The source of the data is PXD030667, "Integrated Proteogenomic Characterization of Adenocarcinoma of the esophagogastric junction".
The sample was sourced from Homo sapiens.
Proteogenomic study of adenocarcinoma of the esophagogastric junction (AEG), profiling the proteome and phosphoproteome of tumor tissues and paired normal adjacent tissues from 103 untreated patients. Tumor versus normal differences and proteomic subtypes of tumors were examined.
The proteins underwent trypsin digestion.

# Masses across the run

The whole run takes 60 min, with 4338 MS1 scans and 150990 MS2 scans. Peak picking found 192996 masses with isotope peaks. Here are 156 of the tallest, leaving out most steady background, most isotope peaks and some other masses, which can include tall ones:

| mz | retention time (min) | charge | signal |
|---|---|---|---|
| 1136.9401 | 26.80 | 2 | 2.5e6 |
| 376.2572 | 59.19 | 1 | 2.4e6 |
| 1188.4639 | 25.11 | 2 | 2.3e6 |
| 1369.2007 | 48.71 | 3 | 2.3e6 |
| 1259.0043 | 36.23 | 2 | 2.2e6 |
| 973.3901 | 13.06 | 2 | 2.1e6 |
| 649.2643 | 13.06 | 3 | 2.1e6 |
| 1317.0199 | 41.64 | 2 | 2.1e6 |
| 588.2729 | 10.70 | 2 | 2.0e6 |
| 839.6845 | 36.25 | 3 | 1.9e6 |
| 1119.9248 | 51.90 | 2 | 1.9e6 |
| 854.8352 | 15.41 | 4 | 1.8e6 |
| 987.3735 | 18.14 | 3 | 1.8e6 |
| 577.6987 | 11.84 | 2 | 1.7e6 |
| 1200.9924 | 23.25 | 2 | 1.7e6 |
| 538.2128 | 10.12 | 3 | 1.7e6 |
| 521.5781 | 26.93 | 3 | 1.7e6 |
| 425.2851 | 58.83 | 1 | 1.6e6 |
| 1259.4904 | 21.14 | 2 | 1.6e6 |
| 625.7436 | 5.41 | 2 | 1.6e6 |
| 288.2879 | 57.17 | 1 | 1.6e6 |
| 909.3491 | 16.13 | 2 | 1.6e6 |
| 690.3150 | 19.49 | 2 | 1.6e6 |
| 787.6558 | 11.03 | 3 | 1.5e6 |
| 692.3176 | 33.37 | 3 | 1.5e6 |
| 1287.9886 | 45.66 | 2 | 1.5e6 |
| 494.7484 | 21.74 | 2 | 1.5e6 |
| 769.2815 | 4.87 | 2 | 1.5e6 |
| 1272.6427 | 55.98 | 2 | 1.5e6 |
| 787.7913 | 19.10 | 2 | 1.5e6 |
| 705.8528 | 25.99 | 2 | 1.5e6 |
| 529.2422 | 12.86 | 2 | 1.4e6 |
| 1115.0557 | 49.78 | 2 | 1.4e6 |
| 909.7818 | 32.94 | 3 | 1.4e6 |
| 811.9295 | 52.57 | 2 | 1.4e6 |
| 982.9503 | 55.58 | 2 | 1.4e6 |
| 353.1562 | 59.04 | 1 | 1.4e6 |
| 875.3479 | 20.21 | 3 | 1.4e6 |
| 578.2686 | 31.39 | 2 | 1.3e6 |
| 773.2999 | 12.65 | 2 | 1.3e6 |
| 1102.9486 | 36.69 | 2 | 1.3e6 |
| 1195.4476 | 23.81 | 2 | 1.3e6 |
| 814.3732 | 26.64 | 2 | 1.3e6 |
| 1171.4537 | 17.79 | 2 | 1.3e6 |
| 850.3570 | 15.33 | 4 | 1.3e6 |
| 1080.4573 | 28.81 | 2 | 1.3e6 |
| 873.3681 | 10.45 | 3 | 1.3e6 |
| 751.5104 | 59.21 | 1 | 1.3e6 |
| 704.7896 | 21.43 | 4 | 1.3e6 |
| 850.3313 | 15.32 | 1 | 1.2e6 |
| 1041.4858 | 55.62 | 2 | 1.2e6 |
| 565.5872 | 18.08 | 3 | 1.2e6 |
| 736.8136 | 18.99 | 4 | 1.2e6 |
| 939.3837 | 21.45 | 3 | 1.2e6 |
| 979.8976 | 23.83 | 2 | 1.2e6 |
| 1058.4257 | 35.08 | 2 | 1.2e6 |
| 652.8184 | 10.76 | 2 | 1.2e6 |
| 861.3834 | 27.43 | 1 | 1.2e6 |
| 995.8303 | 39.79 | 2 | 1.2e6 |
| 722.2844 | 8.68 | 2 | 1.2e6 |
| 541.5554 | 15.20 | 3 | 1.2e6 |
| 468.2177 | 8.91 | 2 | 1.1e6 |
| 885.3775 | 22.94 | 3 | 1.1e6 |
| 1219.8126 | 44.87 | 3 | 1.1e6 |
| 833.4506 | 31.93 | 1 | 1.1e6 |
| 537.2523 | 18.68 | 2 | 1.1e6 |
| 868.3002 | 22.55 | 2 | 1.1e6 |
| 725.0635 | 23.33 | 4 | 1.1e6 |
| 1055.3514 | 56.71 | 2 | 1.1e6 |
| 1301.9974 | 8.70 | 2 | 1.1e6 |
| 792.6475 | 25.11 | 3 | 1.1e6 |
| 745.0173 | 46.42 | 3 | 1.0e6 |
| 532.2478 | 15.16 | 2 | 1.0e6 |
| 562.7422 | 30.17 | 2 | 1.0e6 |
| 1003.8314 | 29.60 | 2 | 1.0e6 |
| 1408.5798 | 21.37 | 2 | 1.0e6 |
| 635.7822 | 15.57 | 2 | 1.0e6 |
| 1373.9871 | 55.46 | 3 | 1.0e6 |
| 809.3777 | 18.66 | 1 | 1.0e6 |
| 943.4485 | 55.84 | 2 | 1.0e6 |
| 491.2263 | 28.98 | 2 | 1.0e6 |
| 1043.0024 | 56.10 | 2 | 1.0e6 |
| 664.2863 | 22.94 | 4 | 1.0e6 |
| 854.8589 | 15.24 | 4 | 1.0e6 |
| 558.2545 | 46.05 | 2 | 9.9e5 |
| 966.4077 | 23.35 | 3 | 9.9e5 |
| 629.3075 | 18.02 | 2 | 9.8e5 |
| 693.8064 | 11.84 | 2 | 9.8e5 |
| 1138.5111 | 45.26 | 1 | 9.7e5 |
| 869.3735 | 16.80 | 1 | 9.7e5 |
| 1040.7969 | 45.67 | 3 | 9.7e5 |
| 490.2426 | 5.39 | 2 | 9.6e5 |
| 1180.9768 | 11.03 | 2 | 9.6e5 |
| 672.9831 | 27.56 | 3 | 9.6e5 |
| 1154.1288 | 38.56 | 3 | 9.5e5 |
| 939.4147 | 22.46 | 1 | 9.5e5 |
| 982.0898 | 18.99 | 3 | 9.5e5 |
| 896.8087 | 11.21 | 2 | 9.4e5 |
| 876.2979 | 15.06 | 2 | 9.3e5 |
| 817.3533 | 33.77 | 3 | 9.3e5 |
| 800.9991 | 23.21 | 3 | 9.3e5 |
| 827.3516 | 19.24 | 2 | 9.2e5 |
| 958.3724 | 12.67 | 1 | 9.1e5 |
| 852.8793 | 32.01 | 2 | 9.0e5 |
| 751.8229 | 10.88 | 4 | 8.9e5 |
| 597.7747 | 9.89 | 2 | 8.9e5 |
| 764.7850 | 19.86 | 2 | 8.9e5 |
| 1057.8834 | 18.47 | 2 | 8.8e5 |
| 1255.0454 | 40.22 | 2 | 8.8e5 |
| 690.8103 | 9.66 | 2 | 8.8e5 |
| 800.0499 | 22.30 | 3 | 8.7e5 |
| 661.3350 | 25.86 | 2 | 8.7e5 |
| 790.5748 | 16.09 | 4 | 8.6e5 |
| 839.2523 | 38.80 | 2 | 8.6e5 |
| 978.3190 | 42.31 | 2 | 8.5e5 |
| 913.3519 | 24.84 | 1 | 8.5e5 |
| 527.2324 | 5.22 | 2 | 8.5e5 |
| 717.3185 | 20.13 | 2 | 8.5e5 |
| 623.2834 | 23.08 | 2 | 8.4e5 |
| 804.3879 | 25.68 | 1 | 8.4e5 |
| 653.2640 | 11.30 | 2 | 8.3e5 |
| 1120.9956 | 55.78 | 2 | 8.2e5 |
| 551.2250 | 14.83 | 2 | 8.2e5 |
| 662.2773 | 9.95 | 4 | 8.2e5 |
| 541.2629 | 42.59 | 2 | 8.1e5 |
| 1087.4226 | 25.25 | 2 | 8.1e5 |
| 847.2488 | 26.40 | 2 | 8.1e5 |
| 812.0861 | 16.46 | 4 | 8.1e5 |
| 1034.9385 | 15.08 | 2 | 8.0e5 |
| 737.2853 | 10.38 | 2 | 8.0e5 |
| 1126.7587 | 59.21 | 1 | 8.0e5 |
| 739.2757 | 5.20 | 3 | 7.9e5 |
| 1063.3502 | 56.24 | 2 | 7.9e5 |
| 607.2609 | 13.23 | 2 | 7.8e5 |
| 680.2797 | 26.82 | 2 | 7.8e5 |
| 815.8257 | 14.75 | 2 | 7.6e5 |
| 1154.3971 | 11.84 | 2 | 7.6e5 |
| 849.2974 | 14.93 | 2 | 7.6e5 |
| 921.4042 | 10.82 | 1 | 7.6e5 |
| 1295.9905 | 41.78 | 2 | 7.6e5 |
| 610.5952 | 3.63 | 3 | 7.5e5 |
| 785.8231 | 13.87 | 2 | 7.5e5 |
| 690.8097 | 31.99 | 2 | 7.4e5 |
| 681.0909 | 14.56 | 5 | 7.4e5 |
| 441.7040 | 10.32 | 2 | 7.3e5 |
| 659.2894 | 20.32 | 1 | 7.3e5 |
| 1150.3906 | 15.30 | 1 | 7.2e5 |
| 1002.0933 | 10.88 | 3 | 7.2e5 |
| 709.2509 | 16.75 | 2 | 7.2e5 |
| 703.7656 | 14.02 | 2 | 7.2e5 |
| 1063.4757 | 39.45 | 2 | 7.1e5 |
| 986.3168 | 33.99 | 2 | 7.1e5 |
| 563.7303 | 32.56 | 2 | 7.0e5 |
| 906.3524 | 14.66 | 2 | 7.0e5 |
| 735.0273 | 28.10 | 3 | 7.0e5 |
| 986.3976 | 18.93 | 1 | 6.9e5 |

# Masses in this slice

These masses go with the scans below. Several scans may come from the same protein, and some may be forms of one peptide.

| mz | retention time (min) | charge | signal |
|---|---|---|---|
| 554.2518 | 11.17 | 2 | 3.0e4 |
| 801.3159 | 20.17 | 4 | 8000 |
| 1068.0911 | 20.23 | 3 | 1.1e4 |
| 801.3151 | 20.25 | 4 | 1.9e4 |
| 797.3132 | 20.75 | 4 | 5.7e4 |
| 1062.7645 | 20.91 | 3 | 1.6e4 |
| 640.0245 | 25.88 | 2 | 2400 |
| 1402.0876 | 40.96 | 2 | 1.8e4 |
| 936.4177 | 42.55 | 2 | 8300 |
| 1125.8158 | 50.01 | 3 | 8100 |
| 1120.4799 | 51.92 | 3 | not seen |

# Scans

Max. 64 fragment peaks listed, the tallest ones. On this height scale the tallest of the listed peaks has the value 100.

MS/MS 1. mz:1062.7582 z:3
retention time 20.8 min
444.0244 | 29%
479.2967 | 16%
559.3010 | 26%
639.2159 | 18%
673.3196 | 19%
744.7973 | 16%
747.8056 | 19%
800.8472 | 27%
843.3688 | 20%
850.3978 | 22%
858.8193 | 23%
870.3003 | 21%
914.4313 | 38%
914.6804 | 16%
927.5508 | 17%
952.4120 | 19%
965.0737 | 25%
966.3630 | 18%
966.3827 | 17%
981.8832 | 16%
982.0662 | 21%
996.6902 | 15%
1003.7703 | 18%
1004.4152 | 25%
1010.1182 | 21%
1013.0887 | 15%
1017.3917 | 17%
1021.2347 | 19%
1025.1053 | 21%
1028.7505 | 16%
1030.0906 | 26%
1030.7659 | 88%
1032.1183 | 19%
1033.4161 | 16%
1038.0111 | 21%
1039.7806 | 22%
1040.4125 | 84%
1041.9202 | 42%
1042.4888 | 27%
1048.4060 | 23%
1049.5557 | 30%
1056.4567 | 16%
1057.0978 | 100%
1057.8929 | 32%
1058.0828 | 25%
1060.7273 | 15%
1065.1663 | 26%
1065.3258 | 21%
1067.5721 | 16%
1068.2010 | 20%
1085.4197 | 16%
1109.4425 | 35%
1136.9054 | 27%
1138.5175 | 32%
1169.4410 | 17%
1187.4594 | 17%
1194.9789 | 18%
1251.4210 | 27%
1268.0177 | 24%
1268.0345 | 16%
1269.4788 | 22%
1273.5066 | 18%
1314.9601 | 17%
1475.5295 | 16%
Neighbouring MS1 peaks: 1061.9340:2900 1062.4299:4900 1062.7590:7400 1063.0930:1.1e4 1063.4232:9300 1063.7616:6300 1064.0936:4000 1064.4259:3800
Peptide: MDKHEPHQDSGEEAEGC(cam)PS(ph)APEETPVDK [0.55]; alternatively MDKHEPHQDS(ph)GEEAEGC(cam)PSAPEETPVDK [0.05]; alternatively other [0.40]
Source protein: Calmin (CLMN, Q96JQ2), if the peptide is right
Ions assigned, assuming the first:
559.3010  y5
914.4313  y8
1030.0906  p-H3PO4+++
1057.0978  p-NH3+++
1136.9054  b20++
1273.5066  y23++

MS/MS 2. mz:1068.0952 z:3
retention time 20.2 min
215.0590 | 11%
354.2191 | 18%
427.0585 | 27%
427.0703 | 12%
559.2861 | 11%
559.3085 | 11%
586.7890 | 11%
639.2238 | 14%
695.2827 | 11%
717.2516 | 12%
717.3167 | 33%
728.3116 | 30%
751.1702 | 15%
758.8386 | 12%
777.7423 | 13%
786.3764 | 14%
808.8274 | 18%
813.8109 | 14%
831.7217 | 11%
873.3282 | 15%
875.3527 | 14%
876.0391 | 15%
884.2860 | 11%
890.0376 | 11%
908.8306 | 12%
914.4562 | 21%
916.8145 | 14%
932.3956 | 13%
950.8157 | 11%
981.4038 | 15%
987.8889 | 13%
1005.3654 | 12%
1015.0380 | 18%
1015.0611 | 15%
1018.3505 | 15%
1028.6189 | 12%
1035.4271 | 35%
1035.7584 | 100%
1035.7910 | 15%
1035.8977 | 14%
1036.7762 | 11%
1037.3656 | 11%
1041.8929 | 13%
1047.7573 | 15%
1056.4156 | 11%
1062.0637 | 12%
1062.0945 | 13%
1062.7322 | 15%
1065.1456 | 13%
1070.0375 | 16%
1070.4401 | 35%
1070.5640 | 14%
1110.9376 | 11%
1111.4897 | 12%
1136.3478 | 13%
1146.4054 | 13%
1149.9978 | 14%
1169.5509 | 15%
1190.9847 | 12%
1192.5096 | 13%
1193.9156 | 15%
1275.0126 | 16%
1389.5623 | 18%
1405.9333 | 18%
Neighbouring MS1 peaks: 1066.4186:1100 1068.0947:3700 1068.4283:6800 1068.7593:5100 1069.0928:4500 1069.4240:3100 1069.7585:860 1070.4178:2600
Peptide: M(ox)DKHEPHQDS(ph)GEEAEGC(cam)PSAPEETPVDK [0.60]; alternatively other [0.40]
Source protein: Calmin (CLMN, Q96JQ2), if the peptide is right
Ions assigned:
559.3085  y5
695.2827  b12-H3PO4++
908.8306  b15++
914.4562  y8
1035.4271  p-H3PO4+++
1035.7584  p-H3PO4+++ M+1
1062.0945  p-H2O+++
1169.5509  y11
1389.5623  b12-H3PO4

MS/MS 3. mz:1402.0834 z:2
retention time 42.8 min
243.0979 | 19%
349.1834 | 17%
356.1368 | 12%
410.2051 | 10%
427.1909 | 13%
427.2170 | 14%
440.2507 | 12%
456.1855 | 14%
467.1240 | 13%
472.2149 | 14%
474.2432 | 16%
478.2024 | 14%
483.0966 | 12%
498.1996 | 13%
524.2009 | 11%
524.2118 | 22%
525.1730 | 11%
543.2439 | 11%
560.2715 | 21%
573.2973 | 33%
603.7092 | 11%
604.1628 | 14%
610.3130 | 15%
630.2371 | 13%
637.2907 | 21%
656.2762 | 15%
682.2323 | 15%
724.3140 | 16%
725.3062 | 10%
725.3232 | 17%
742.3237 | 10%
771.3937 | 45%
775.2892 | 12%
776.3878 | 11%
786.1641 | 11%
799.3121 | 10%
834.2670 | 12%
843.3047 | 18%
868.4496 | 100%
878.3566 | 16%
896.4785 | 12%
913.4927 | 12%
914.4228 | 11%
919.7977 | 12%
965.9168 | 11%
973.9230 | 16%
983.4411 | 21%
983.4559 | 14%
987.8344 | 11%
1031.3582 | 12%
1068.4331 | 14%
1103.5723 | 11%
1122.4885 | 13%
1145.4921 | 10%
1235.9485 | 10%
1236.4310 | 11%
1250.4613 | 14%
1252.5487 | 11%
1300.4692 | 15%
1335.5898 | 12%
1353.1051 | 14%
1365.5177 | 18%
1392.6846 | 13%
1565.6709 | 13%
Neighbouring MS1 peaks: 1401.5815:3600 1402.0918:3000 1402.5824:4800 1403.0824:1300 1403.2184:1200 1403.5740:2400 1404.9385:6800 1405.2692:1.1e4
Peptide: NSPSSSLSPGSGGTDSDS(ph)SFPPTPTAER picked at isotope +1 [0.15]; alternatively NSPSSSLSPGSGGTDSDSS(ph)FPPTPTAER picked at isotope +1 [0.15]; alternatively NSPSSSLSPGSGGTDS(ph)DSSFPPTPTAER picked at isotope +1 [0.10]; alternatively NSPSSSLSPGS(ph)GGTDSDSSFPPTPTAER picked at isotope +1 [0.05]; alternatively other [0.55]
Source protein: Calmin (CLMN, Q96JQ2), if the peptide is right
Ions assigned, assuming the first:
573.2973  y5
656.2762  b7-NH3
742.3237  b8-H2O
771.3937  y7
868.4496  y8
914.4228  b10
983.4411  b11-H2O
1252.5487  y25++
1335.5898  y27-H2O++

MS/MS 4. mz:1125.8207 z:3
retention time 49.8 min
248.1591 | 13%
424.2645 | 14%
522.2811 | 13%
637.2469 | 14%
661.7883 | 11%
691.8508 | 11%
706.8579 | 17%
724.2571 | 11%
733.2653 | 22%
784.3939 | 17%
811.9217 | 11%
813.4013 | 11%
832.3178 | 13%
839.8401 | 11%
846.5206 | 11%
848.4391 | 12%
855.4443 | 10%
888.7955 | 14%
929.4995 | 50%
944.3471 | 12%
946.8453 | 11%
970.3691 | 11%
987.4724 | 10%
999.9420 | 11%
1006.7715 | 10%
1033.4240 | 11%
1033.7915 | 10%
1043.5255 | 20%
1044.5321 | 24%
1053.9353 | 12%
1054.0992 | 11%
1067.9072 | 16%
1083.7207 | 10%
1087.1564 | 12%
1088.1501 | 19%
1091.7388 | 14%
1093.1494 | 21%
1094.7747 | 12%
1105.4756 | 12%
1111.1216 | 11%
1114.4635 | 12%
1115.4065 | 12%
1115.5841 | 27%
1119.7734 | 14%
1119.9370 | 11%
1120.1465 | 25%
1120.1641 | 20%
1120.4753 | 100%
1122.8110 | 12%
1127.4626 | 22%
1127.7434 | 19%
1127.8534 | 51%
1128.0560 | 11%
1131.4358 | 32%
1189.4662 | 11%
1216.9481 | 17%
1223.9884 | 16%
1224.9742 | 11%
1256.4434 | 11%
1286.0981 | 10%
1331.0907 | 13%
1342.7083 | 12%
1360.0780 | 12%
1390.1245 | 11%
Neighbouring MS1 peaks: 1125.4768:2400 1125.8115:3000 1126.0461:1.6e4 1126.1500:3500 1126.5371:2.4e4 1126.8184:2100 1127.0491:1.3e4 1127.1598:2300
Peptide: ENDPM(ox)DSHQSQES(ph)PNLENIANPLEENVTK [0.45]; alternatively ENDPM(ox)DSHQS(ph)QESPNLENIANPLEENVTK [0.10]; alternatively other [0.45]
Source protein: Calmin (CLMN, Q96JQ2), if the peptide is right
Ions assigned, assuming the first:
248.1591  y2
522.2811  y9++
929.4995  y8
944.3471  b16-H2O++
1043.5255  y9
1044.5321  y9 M+1
1093.1494  p-H3PO4+++
1120.1465  p-NH3+++
1131.4358  b19++
1223.9884  b21++
1286.0981  y22++

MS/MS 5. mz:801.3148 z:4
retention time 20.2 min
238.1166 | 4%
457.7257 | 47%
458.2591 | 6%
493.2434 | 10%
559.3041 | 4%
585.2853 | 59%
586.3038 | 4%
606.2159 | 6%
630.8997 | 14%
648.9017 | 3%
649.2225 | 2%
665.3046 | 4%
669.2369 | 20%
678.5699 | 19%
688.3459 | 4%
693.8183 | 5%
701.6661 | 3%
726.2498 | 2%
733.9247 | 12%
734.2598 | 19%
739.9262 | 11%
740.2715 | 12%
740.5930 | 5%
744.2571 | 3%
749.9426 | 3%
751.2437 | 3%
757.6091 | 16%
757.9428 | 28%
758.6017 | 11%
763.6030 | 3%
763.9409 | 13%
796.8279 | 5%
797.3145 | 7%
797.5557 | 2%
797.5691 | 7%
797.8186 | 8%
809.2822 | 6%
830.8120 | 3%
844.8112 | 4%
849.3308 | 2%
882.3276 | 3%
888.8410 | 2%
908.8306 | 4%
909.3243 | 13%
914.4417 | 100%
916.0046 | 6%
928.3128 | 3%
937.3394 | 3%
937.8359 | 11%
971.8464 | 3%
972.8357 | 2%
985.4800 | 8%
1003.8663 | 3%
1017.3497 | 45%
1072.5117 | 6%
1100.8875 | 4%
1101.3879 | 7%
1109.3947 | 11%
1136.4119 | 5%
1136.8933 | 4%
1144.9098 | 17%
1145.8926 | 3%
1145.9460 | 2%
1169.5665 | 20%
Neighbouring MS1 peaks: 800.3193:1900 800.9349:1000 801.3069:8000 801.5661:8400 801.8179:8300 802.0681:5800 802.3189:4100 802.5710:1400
Peptide: M(ox)DKHEPHQDS(ph)GEEAEGC(cam)PSAPEETPVDK [0.90]
Source protein: Calmin (CLMN, Q96JQ2)
Ions assigned:
457.7257  y8++
458.2591  y4
493.2434  y9++
559.3041  y5
585.2853  y11++
606.2159  b15+++
665.3046  y12++
678.5699  b17+++
688.3459  y6
693.8183  y13++
739.9262  b19+++
744.2571  b12++
763.6030  b20+++
796.8279  p-H2O++++
849.3308  y23+++
908.8306  b15++
914.4417  y8
937.3394  b16++
985.4800  y9
1017.3497  b17++
1072.5117  y10
1100.8875  b19-NH3++
1101.3879  b19-NH3++ M+1
1109.3947  b19++
1136.4119  b20-NH3++
1144.9098  b20++
1169.5665  y11

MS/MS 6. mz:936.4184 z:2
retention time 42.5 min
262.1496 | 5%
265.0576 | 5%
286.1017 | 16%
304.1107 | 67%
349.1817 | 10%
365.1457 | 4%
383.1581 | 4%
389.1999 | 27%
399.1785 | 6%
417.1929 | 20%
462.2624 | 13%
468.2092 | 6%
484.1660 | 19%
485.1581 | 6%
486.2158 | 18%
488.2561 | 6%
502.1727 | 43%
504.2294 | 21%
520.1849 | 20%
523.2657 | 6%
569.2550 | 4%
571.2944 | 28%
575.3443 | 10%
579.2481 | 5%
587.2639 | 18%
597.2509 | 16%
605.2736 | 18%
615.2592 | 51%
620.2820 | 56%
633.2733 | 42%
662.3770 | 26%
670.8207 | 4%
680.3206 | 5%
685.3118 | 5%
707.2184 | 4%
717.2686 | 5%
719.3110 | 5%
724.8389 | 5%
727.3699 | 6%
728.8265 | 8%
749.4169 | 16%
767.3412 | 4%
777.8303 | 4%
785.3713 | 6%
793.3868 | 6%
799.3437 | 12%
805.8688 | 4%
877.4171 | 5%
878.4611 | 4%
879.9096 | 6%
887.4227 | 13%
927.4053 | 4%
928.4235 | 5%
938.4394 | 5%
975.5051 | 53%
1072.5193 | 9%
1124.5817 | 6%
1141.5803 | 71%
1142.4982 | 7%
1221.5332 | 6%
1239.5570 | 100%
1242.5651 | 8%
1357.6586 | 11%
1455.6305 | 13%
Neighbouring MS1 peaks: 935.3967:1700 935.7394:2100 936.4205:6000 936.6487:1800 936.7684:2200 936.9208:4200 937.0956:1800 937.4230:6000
Peptide: TSDISEPS(ph)PESSILSSR [0.99]
Source protein: Calmin (CLMN, Q96JQ2)
Ions assigned:
262.1496  y2
265.0576  int. PS(ph)
286.1017  b3-H2O
304.1107  b3
349.1817  y3
389.1999  a4
399.1785  b4-H2O
417.1929  b4
462.2624  y4
486.2158  b5-H2O
488.2561  y9++
504.2294  b5
571.2944  y11-H3PO4++
575.3443  y5
605.2736  a6
615.2592  b6-H2O
620.2820  y11++
633.2733  b6
662.3770  y6
719.3110  y13-H2O++
749.4169  y7
793.3868  y15-H3PO4++
799.3437  b8-H3PO4
878.4611  y8
887.4227  p-H3PO4++
927.4053  p-H2O++
975.5051  y9
1141.5803  y11-H3PO4
1142.4982  y10
1221.5332  y11-H2O
1239.5570  y11
1357.6586  y13-H3PO4
1455.6305  y13

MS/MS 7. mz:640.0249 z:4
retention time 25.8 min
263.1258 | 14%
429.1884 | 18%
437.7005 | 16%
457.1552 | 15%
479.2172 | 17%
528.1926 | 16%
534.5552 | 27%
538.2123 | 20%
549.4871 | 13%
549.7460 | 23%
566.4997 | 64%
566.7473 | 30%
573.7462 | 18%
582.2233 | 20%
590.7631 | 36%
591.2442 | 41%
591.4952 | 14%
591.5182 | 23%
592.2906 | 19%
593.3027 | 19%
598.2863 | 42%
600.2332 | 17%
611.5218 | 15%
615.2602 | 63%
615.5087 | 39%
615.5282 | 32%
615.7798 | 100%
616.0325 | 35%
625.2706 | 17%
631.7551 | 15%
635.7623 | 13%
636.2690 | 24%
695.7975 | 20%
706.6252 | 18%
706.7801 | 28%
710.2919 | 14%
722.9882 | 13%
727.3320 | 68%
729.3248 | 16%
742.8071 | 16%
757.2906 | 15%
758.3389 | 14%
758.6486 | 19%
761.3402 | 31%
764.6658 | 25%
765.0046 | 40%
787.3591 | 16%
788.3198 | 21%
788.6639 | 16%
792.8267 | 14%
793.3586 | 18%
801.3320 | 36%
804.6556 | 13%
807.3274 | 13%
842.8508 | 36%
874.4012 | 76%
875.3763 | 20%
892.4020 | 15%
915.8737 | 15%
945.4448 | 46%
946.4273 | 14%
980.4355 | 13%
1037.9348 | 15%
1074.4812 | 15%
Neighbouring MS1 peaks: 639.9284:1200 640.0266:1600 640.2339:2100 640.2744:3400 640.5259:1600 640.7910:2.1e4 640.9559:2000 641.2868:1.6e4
Peptide: VPS(ph)PHETKPDEDAEAFENHAEK [0.85]; alternatively other [0.15]
Source protein: Calmin (CLMN, Q96JQ2)
Ions assigned:
429.1884  y7-NH3++
437.7005  y7++
457.1552  int. PDED
528.1926  int. PDEDA
534.5552  y14+++
538.2123  b14+++
593.3027  int. PHETK
598.2863  y5
615.5282  p-H3PO4++++
635.7623  p-NH3++++
706.7801  b12++
710.2919  y6-NH3
727.3320  y6
792.8267  y14-NH3++
793.3586  b15-H3PO4++
801.3320  y14++
874.4012  y7
915.8737  b16++
945.4448  y8
980.4355  y17++
1074.4812  y9

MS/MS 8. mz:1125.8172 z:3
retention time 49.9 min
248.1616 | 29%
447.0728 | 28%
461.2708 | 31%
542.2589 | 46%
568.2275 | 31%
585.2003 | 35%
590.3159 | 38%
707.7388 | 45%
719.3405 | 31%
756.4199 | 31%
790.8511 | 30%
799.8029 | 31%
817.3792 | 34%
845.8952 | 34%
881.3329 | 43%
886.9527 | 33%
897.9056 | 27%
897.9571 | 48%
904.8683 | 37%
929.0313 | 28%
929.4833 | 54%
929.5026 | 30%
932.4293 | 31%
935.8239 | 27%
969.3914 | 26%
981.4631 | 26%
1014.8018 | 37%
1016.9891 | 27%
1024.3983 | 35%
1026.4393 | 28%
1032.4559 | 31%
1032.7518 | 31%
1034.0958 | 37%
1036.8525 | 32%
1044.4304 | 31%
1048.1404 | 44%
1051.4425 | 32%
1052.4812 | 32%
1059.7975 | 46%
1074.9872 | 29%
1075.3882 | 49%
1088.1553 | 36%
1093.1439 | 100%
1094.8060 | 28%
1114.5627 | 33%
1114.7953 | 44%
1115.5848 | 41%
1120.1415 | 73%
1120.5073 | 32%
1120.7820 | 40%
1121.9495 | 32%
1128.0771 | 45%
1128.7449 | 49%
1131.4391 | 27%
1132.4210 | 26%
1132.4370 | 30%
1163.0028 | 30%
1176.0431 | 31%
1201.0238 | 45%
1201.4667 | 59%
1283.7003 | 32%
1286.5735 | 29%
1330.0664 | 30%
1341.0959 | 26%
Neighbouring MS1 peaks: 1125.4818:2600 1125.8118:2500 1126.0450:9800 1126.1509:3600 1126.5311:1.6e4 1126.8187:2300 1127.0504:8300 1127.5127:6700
Peptide: ENDPM(ox)DSHQSQES(ph)PNLENIANPLEENVTK [0.55]; alternatively ENDPM(ox)DSHQS(ph)QESPNLENIANPLEENVTK [0.20]; alternatively ENDPM(ox)DS(ph)HQSQESPNLENIANPLEENVTK [0.15]
Source protein: Calmin (CLMN, Q96JQ2)
Ions assigned, assuming the first:
248.1616  y2
461.2708  y4
585.2003  b5-H2O
590.3159  y5
897.9571  y16++
929.5026  y8
981.4631  y17++
1093.1439  p-H3PO4+++
1114.5627  y10
1120.1415  p-NH3+++
1131.4391  b19++

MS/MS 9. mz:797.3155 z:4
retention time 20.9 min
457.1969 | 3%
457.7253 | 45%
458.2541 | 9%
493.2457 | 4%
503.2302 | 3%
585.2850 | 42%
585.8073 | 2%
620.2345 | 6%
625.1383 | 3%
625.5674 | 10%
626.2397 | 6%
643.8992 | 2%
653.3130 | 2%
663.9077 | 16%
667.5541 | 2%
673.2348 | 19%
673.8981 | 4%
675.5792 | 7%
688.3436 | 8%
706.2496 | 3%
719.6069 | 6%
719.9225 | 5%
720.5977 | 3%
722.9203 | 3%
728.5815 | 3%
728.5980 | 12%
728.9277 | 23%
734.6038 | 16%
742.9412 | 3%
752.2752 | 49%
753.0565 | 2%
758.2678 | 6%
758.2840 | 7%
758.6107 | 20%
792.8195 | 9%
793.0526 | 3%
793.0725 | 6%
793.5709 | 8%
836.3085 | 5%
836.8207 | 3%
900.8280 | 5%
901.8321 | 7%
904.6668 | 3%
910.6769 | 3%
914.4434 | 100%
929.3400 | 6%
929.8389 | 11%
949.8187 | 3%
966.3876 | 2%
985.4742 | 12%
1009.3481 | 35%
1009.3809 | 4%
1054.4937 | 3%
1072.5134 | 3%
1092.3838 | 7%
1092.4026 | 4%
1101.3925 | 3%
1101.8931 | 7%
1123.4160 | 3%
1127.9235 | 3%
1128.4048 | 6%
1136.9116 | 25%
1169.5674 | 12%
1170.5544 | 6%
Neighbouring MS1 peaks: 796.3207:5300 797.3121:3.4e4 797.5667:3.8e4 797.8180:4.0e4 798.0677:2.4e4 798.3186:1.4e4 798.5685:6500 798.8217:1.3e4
Against scan 5, this peptide measures about 16.00 Da lighter. The peaks in common include scan 5's y6, y8, y8++, y9, y9++, y10, y11 and y11++. Moved by the same mass, divided by the ion's charge: that scan's b15++ to 900.8280, b16++ to 929.3400, b17++ to 1009.3481, b17+++ to 673.2348, b19++ to 1101.3925.
Peptide: MDKHEPHQDS(ph)GEEAEGC(cam)PSAPEETPVDK [0.90]
Source protein: Calmin (CLMN, Q96JQ2)
Ions assigned:
457.7253  y8++
458.2541  y4
493.2457  y9++
585.2850  y11++
653.3130  int. PEETPV
673.2348  b17+++
688.3436  y6
734.6038  b19+++
758.2840  b20+++
792.8195  p-H2O++++
793.0725  p-NH3++++
836.3085  b14++
900.8280  b15++
914.4434  y8
929.3400  b16++
929.8389  b16++ M+1
985.4742  y9
1009.3481  b17++
1054.4937  y10-H2O
1072.5134  y10
1092.4026  y20++
1101.3925  b19++
1101.8931  b19++ M+1
1127.9235  b20-H2O++
1128.4048  b20-NH3++
1136.9116  b20++
1169.5674  y11

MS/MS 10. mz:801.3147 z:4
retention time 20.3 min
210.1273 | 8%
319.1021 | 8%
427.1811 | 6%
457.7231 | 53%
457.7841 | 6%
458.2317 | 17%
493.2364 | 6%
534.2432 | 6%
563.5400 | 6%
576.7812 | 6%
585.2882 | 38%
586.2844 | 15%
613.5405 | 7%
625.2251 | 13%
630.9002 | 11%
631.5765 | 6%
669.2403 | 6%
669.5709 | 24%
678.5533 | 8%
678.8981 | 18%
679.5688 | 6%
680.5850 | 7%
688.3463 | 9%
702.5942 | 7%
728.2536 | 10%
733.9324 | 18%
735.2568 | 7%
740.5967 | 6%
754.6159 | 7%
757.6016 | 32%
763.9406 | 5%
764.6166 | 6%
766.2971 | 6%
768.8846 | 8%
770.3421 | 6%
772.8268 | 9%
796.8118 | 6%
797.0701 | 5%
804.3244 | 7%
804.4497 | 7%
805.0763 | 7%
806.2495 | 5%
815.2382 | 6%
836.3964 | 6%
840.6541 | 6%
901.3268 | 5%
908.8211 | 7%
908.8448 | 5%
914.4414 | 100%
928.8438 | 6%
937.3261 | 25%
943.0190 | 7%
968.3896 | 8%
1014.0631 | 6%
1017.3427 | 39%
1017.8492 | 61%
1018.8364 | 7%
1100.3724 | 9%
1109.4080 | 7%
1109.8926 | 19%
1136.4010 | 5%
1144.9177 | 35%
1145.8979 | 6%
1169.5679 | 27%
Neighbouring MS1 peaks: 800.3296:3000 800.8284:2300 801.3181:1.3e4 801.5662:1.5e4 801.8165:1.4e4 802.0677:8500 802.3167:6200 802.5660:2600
The same precursor as scan 5 and at about the same time. Shared peaks include scan 5's b19++, b20++, y6, y8, y8++, y9++, y11 and y11++.
Peptide: M(ox)DKHEPHQDS(ph)GEEAEGC(cam)PSAPEETPVDK [0.60]; alternatively other [0.40]
Source protein: Calmin (CLMN, Q96JQ2), if the peptide is right
Ions assigned:
427.1811  int. APEE
457.7231  y8++
493.2364  y9++
576.7812  y11-NH3++
585.2882  y11++
625.2251  b16+++
688.3463  y6
735.2568  b12-H2O++
796.8118  p-H2O++++
797.0701  p-NH3++++
908.8211  b15++
914.4414  y8
937.3261  b16++
1017.3427  b17++
1017.8492  b17++ M+1
1100.3724  b19-H2O++
1109.4080  b19++
1136.4010  b20-NH3++
1144.9177  b20++
1169.5679  y11

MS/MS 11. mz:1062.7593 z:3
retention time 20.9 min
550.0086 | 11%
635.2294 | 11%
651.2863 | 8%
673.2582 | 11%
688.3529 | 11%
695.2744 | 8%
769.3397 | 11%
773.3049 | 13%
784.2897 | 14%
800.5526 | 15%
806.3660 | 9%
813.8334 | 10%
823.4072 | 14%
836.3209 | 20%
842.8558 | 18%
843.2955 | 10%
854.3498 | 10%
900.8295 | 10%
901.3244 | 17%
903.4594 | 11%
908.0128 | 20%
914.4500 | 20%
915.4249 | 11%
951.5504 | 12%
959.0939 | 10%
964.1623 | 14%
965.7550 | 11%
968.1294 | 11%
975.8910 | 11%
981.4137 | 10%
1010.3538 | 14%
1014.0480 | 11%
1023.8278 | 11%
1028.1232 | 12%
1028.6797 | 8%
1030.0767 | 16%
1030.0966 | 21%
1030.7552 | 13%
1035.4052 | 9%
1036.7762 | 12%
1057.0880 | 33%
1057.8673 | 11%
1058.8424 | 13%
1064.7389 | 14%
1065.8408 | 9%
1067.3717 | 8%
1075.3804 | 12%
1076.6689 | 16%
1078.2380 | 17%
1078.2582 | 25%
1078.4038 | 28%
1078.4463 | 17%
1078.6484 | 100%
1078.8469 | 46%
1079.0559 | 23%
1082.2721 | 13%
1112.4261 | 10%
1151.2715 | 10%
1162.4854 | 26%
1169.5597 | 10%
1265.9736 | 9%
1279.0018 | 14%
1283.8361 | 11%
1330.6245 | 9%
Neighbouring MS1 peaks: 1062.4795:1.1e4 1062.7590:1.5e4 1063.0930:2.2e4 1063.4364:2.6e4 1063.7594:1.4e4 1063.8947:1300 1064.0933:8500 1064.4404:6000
Same neutral mass as scan 9, at another charge and at about the same time. Recurring here: scan 9's b14++, b15++, y6, y8 and y11.
Peptide: MDKHEPHQDS(ph)GEEAEGC(cam)PSAPEETPVDK [0.55]; alternatively MDKHEPHQDSGEEAEGC(cam)PS(ph)APEETPVDK [0.05]; alternatively other [0.40]
Source protein: Calmin (CLMN, Q96JQ2), if the peptide is right
Ions assigned, assuming the first:
688.3529  y6
836.3209  b14++
900.8295  b15++
901.3244  b15++ M+1
914.4500  y8
1030.0966  p-H3PO4+++
1057.0880  p-NH3+++
1057.8673  b18++
1169.5597  y11

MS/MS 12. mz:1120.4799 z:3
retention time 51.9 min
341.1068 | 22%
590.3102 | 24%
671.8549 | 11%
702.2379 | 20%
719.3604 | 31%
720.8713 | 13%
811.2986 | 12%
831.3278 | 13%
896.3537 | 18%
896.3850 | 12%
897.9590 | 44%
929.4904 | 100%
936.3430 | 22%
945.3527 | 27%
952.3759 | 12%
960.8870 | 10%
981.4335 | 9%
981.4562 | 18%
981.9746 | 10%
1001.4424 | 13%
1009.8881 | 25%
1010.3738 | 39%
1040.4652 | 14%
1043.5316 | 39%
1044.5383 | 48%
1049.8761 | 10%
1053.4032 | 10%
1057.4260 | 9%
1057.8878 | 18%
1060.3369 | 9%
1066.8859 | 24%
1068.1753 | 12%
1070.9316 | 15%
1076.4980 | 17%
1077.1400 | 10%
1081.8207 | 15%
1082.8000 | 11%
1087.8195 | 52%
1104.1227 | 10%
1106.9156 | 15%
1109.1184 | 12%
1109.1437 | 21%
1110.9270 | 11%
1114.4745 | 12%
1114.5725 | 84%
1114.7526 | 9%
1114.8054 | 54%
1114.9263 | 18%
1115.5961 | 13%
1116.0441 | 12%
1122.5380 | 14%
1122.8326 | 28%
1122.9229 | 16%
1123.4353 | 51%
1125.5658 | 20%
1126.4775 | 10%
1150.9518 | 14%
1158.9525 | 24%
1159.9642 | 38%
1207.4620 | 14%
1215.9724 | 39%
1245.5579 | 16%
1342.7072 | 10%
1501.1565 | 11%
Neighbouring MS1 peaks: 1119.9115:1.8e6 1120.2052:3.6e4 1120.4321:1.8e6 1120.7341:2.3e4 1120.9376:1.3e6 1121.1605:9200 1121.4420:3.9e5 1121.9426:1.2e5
Peptide: ENDPMDSHQSQES(ph)PNLENIANPLEENVTK [0.60]; alternatively ENDPMDSHQS(ph)QESPNLENIANPLEENVTK [0.15]; alternatively ENDPMDS(ph)HQSQESPNLENIANPLEENVTK [0.10]
Source protein: Calmin (CLMN, Q96JQ2)
Ions assigned, assuming the first:
341.1068  b3-H2O
590.3102  y5
702.2379  b6
719.3604  y6
896.3537  b16-H3PO4++
897.9590  y16++
929.4904  y8
936.3430  b16-H2O++
945.3527  b16++
960.8870  b17-H3PO4++
981.4562  y17++
1009.8881  b17++
1043.5316  y9
1044.5383  y9 M+1
1057.8878  b18-H2O++
1066.8859  b18++
1087.8195  p-H3PO4+++
1114.4745  p-H2O+++
1114.5725  y10
1114.8054  p-NH3+++
1114.9263  b19-NH3++
1123.4353  b19++
1158.9525  b20++
1207.4620  b21-NH3++
1215.9724  b21++
1501.1565  y26++

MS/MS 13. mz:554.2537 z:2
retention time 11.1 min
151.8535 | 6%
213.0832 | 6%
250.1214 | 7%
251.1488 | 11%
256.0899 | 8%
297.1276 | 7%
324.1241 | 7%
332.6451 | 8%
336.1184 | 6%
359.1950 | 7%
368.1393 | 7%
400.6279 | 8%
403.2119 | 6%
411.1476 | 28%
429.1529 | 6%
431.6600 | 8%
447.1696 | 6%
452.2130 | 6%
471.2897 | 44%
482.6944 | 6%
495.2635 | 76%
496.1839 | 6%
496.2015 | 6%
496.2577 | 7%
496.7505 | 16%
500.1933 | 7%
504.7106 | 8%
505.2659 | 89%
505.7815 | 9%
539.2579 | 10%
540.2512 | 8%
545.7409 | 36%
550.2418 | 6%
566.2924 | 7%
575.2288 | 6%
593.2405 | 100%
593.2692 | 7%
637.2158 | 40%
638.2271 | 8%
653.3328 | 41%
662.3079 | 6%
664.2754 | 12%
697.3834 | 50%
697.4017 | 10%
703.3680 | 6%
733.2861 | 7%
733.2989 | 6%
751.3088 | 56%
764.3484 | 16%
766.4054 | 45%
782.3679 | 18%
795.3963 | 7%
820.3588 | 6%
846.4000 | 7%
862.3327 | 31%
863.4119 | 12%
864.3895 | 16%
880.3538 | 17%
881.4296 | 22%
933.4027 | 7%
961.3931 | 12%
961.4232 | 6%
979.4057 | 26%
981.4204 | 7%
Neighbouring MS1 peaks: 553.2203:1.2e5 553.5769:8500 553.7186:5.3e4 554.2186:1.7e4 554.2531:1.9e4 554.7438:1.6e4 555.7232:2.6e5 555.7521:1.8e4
Peptide: KDS(ph)PEPQVK [0.99]
Source protein: Calmin (CLMN, Q96JQ2)
Ions assigned:
431.6600  b7++
452.2130  int. PEPQ
471.2897  y4
505.2659  p-H3PO4++
545.7409  p-NH3++
637.2158  b5
697.3834  y6
764.3484  b7-H3PO4
766.4054  y7-H3PO4
862.3327  b7
863.4119  b8-H3PO4
864.3895  y7
881.4296  y8-H3PO4
933.4027  a8
961.3931  b8
979.4057  y8

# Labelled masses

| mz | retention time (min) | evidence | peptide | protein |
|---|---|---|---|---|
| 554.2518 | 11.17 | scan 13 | KDS(ph)PEPQVK | CLMN |
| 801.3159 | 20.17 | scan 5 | M(ox)DKHEPHQDS(ph)GEEAEGC(cam)PSAPEETPVDK | CLMN |
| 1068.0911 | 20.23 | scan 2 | M(ox)DKHEPHQDS(ph)GEEAEGC(cam)PSAPEETPVDK (uncertain) | CLMN, if the peptide is right |
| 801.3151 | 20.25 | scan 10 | M(ox)DKHEPHQDS(ph)GEEAEGC(cam)PSAPEETPVDK (uncertain) | CLMN, if the peptide is right |
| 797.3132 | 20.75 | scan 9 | MDKHEPHQDS(ph)GEEAEGC(cam)PSAPEETPVDK | CLMN |
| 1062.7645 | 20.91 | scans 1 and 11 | MDKHEPHQDSGEEAEGC(cam)PS(ph)APEETPVDK (uncertain) | CLMN, if the peptide is right |
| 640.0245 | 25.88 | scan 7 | VPS(ph)PHETKPDEDAEAFENHAEK | CLMN |
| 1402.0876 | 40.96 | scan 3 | NSPSSSLSPGSGGTDSDS(ph)SFPPTPTAER picked at isotope +1 (only a guess) | CLMN, if the peptide is right |
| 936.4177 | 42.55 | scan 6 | TSDISEPS(ph)PESSILSSR | CLMN |
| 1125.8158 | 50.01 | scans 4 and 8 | ENDPM(ox)DSHQSQES(ph)PNLENIANPLEENVTK (site uncertain) | CLMN |
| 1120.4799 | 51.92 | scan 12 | ENDPMDSHQSQES(ph)PNLENIANPLEENVTK (site uncertain) | CLMN |

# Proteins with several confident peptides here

- Scans 5, 6, 7, 8, 9, 12 and 13: 5 peptides of Calmin (CLMN, Q96JQ2). These scans cover residues 395-411, 583-604, 617-653 and 829-857 of its 1002 residues. Scans 1, 2, 3, 4, 10 and 11 may belong here too.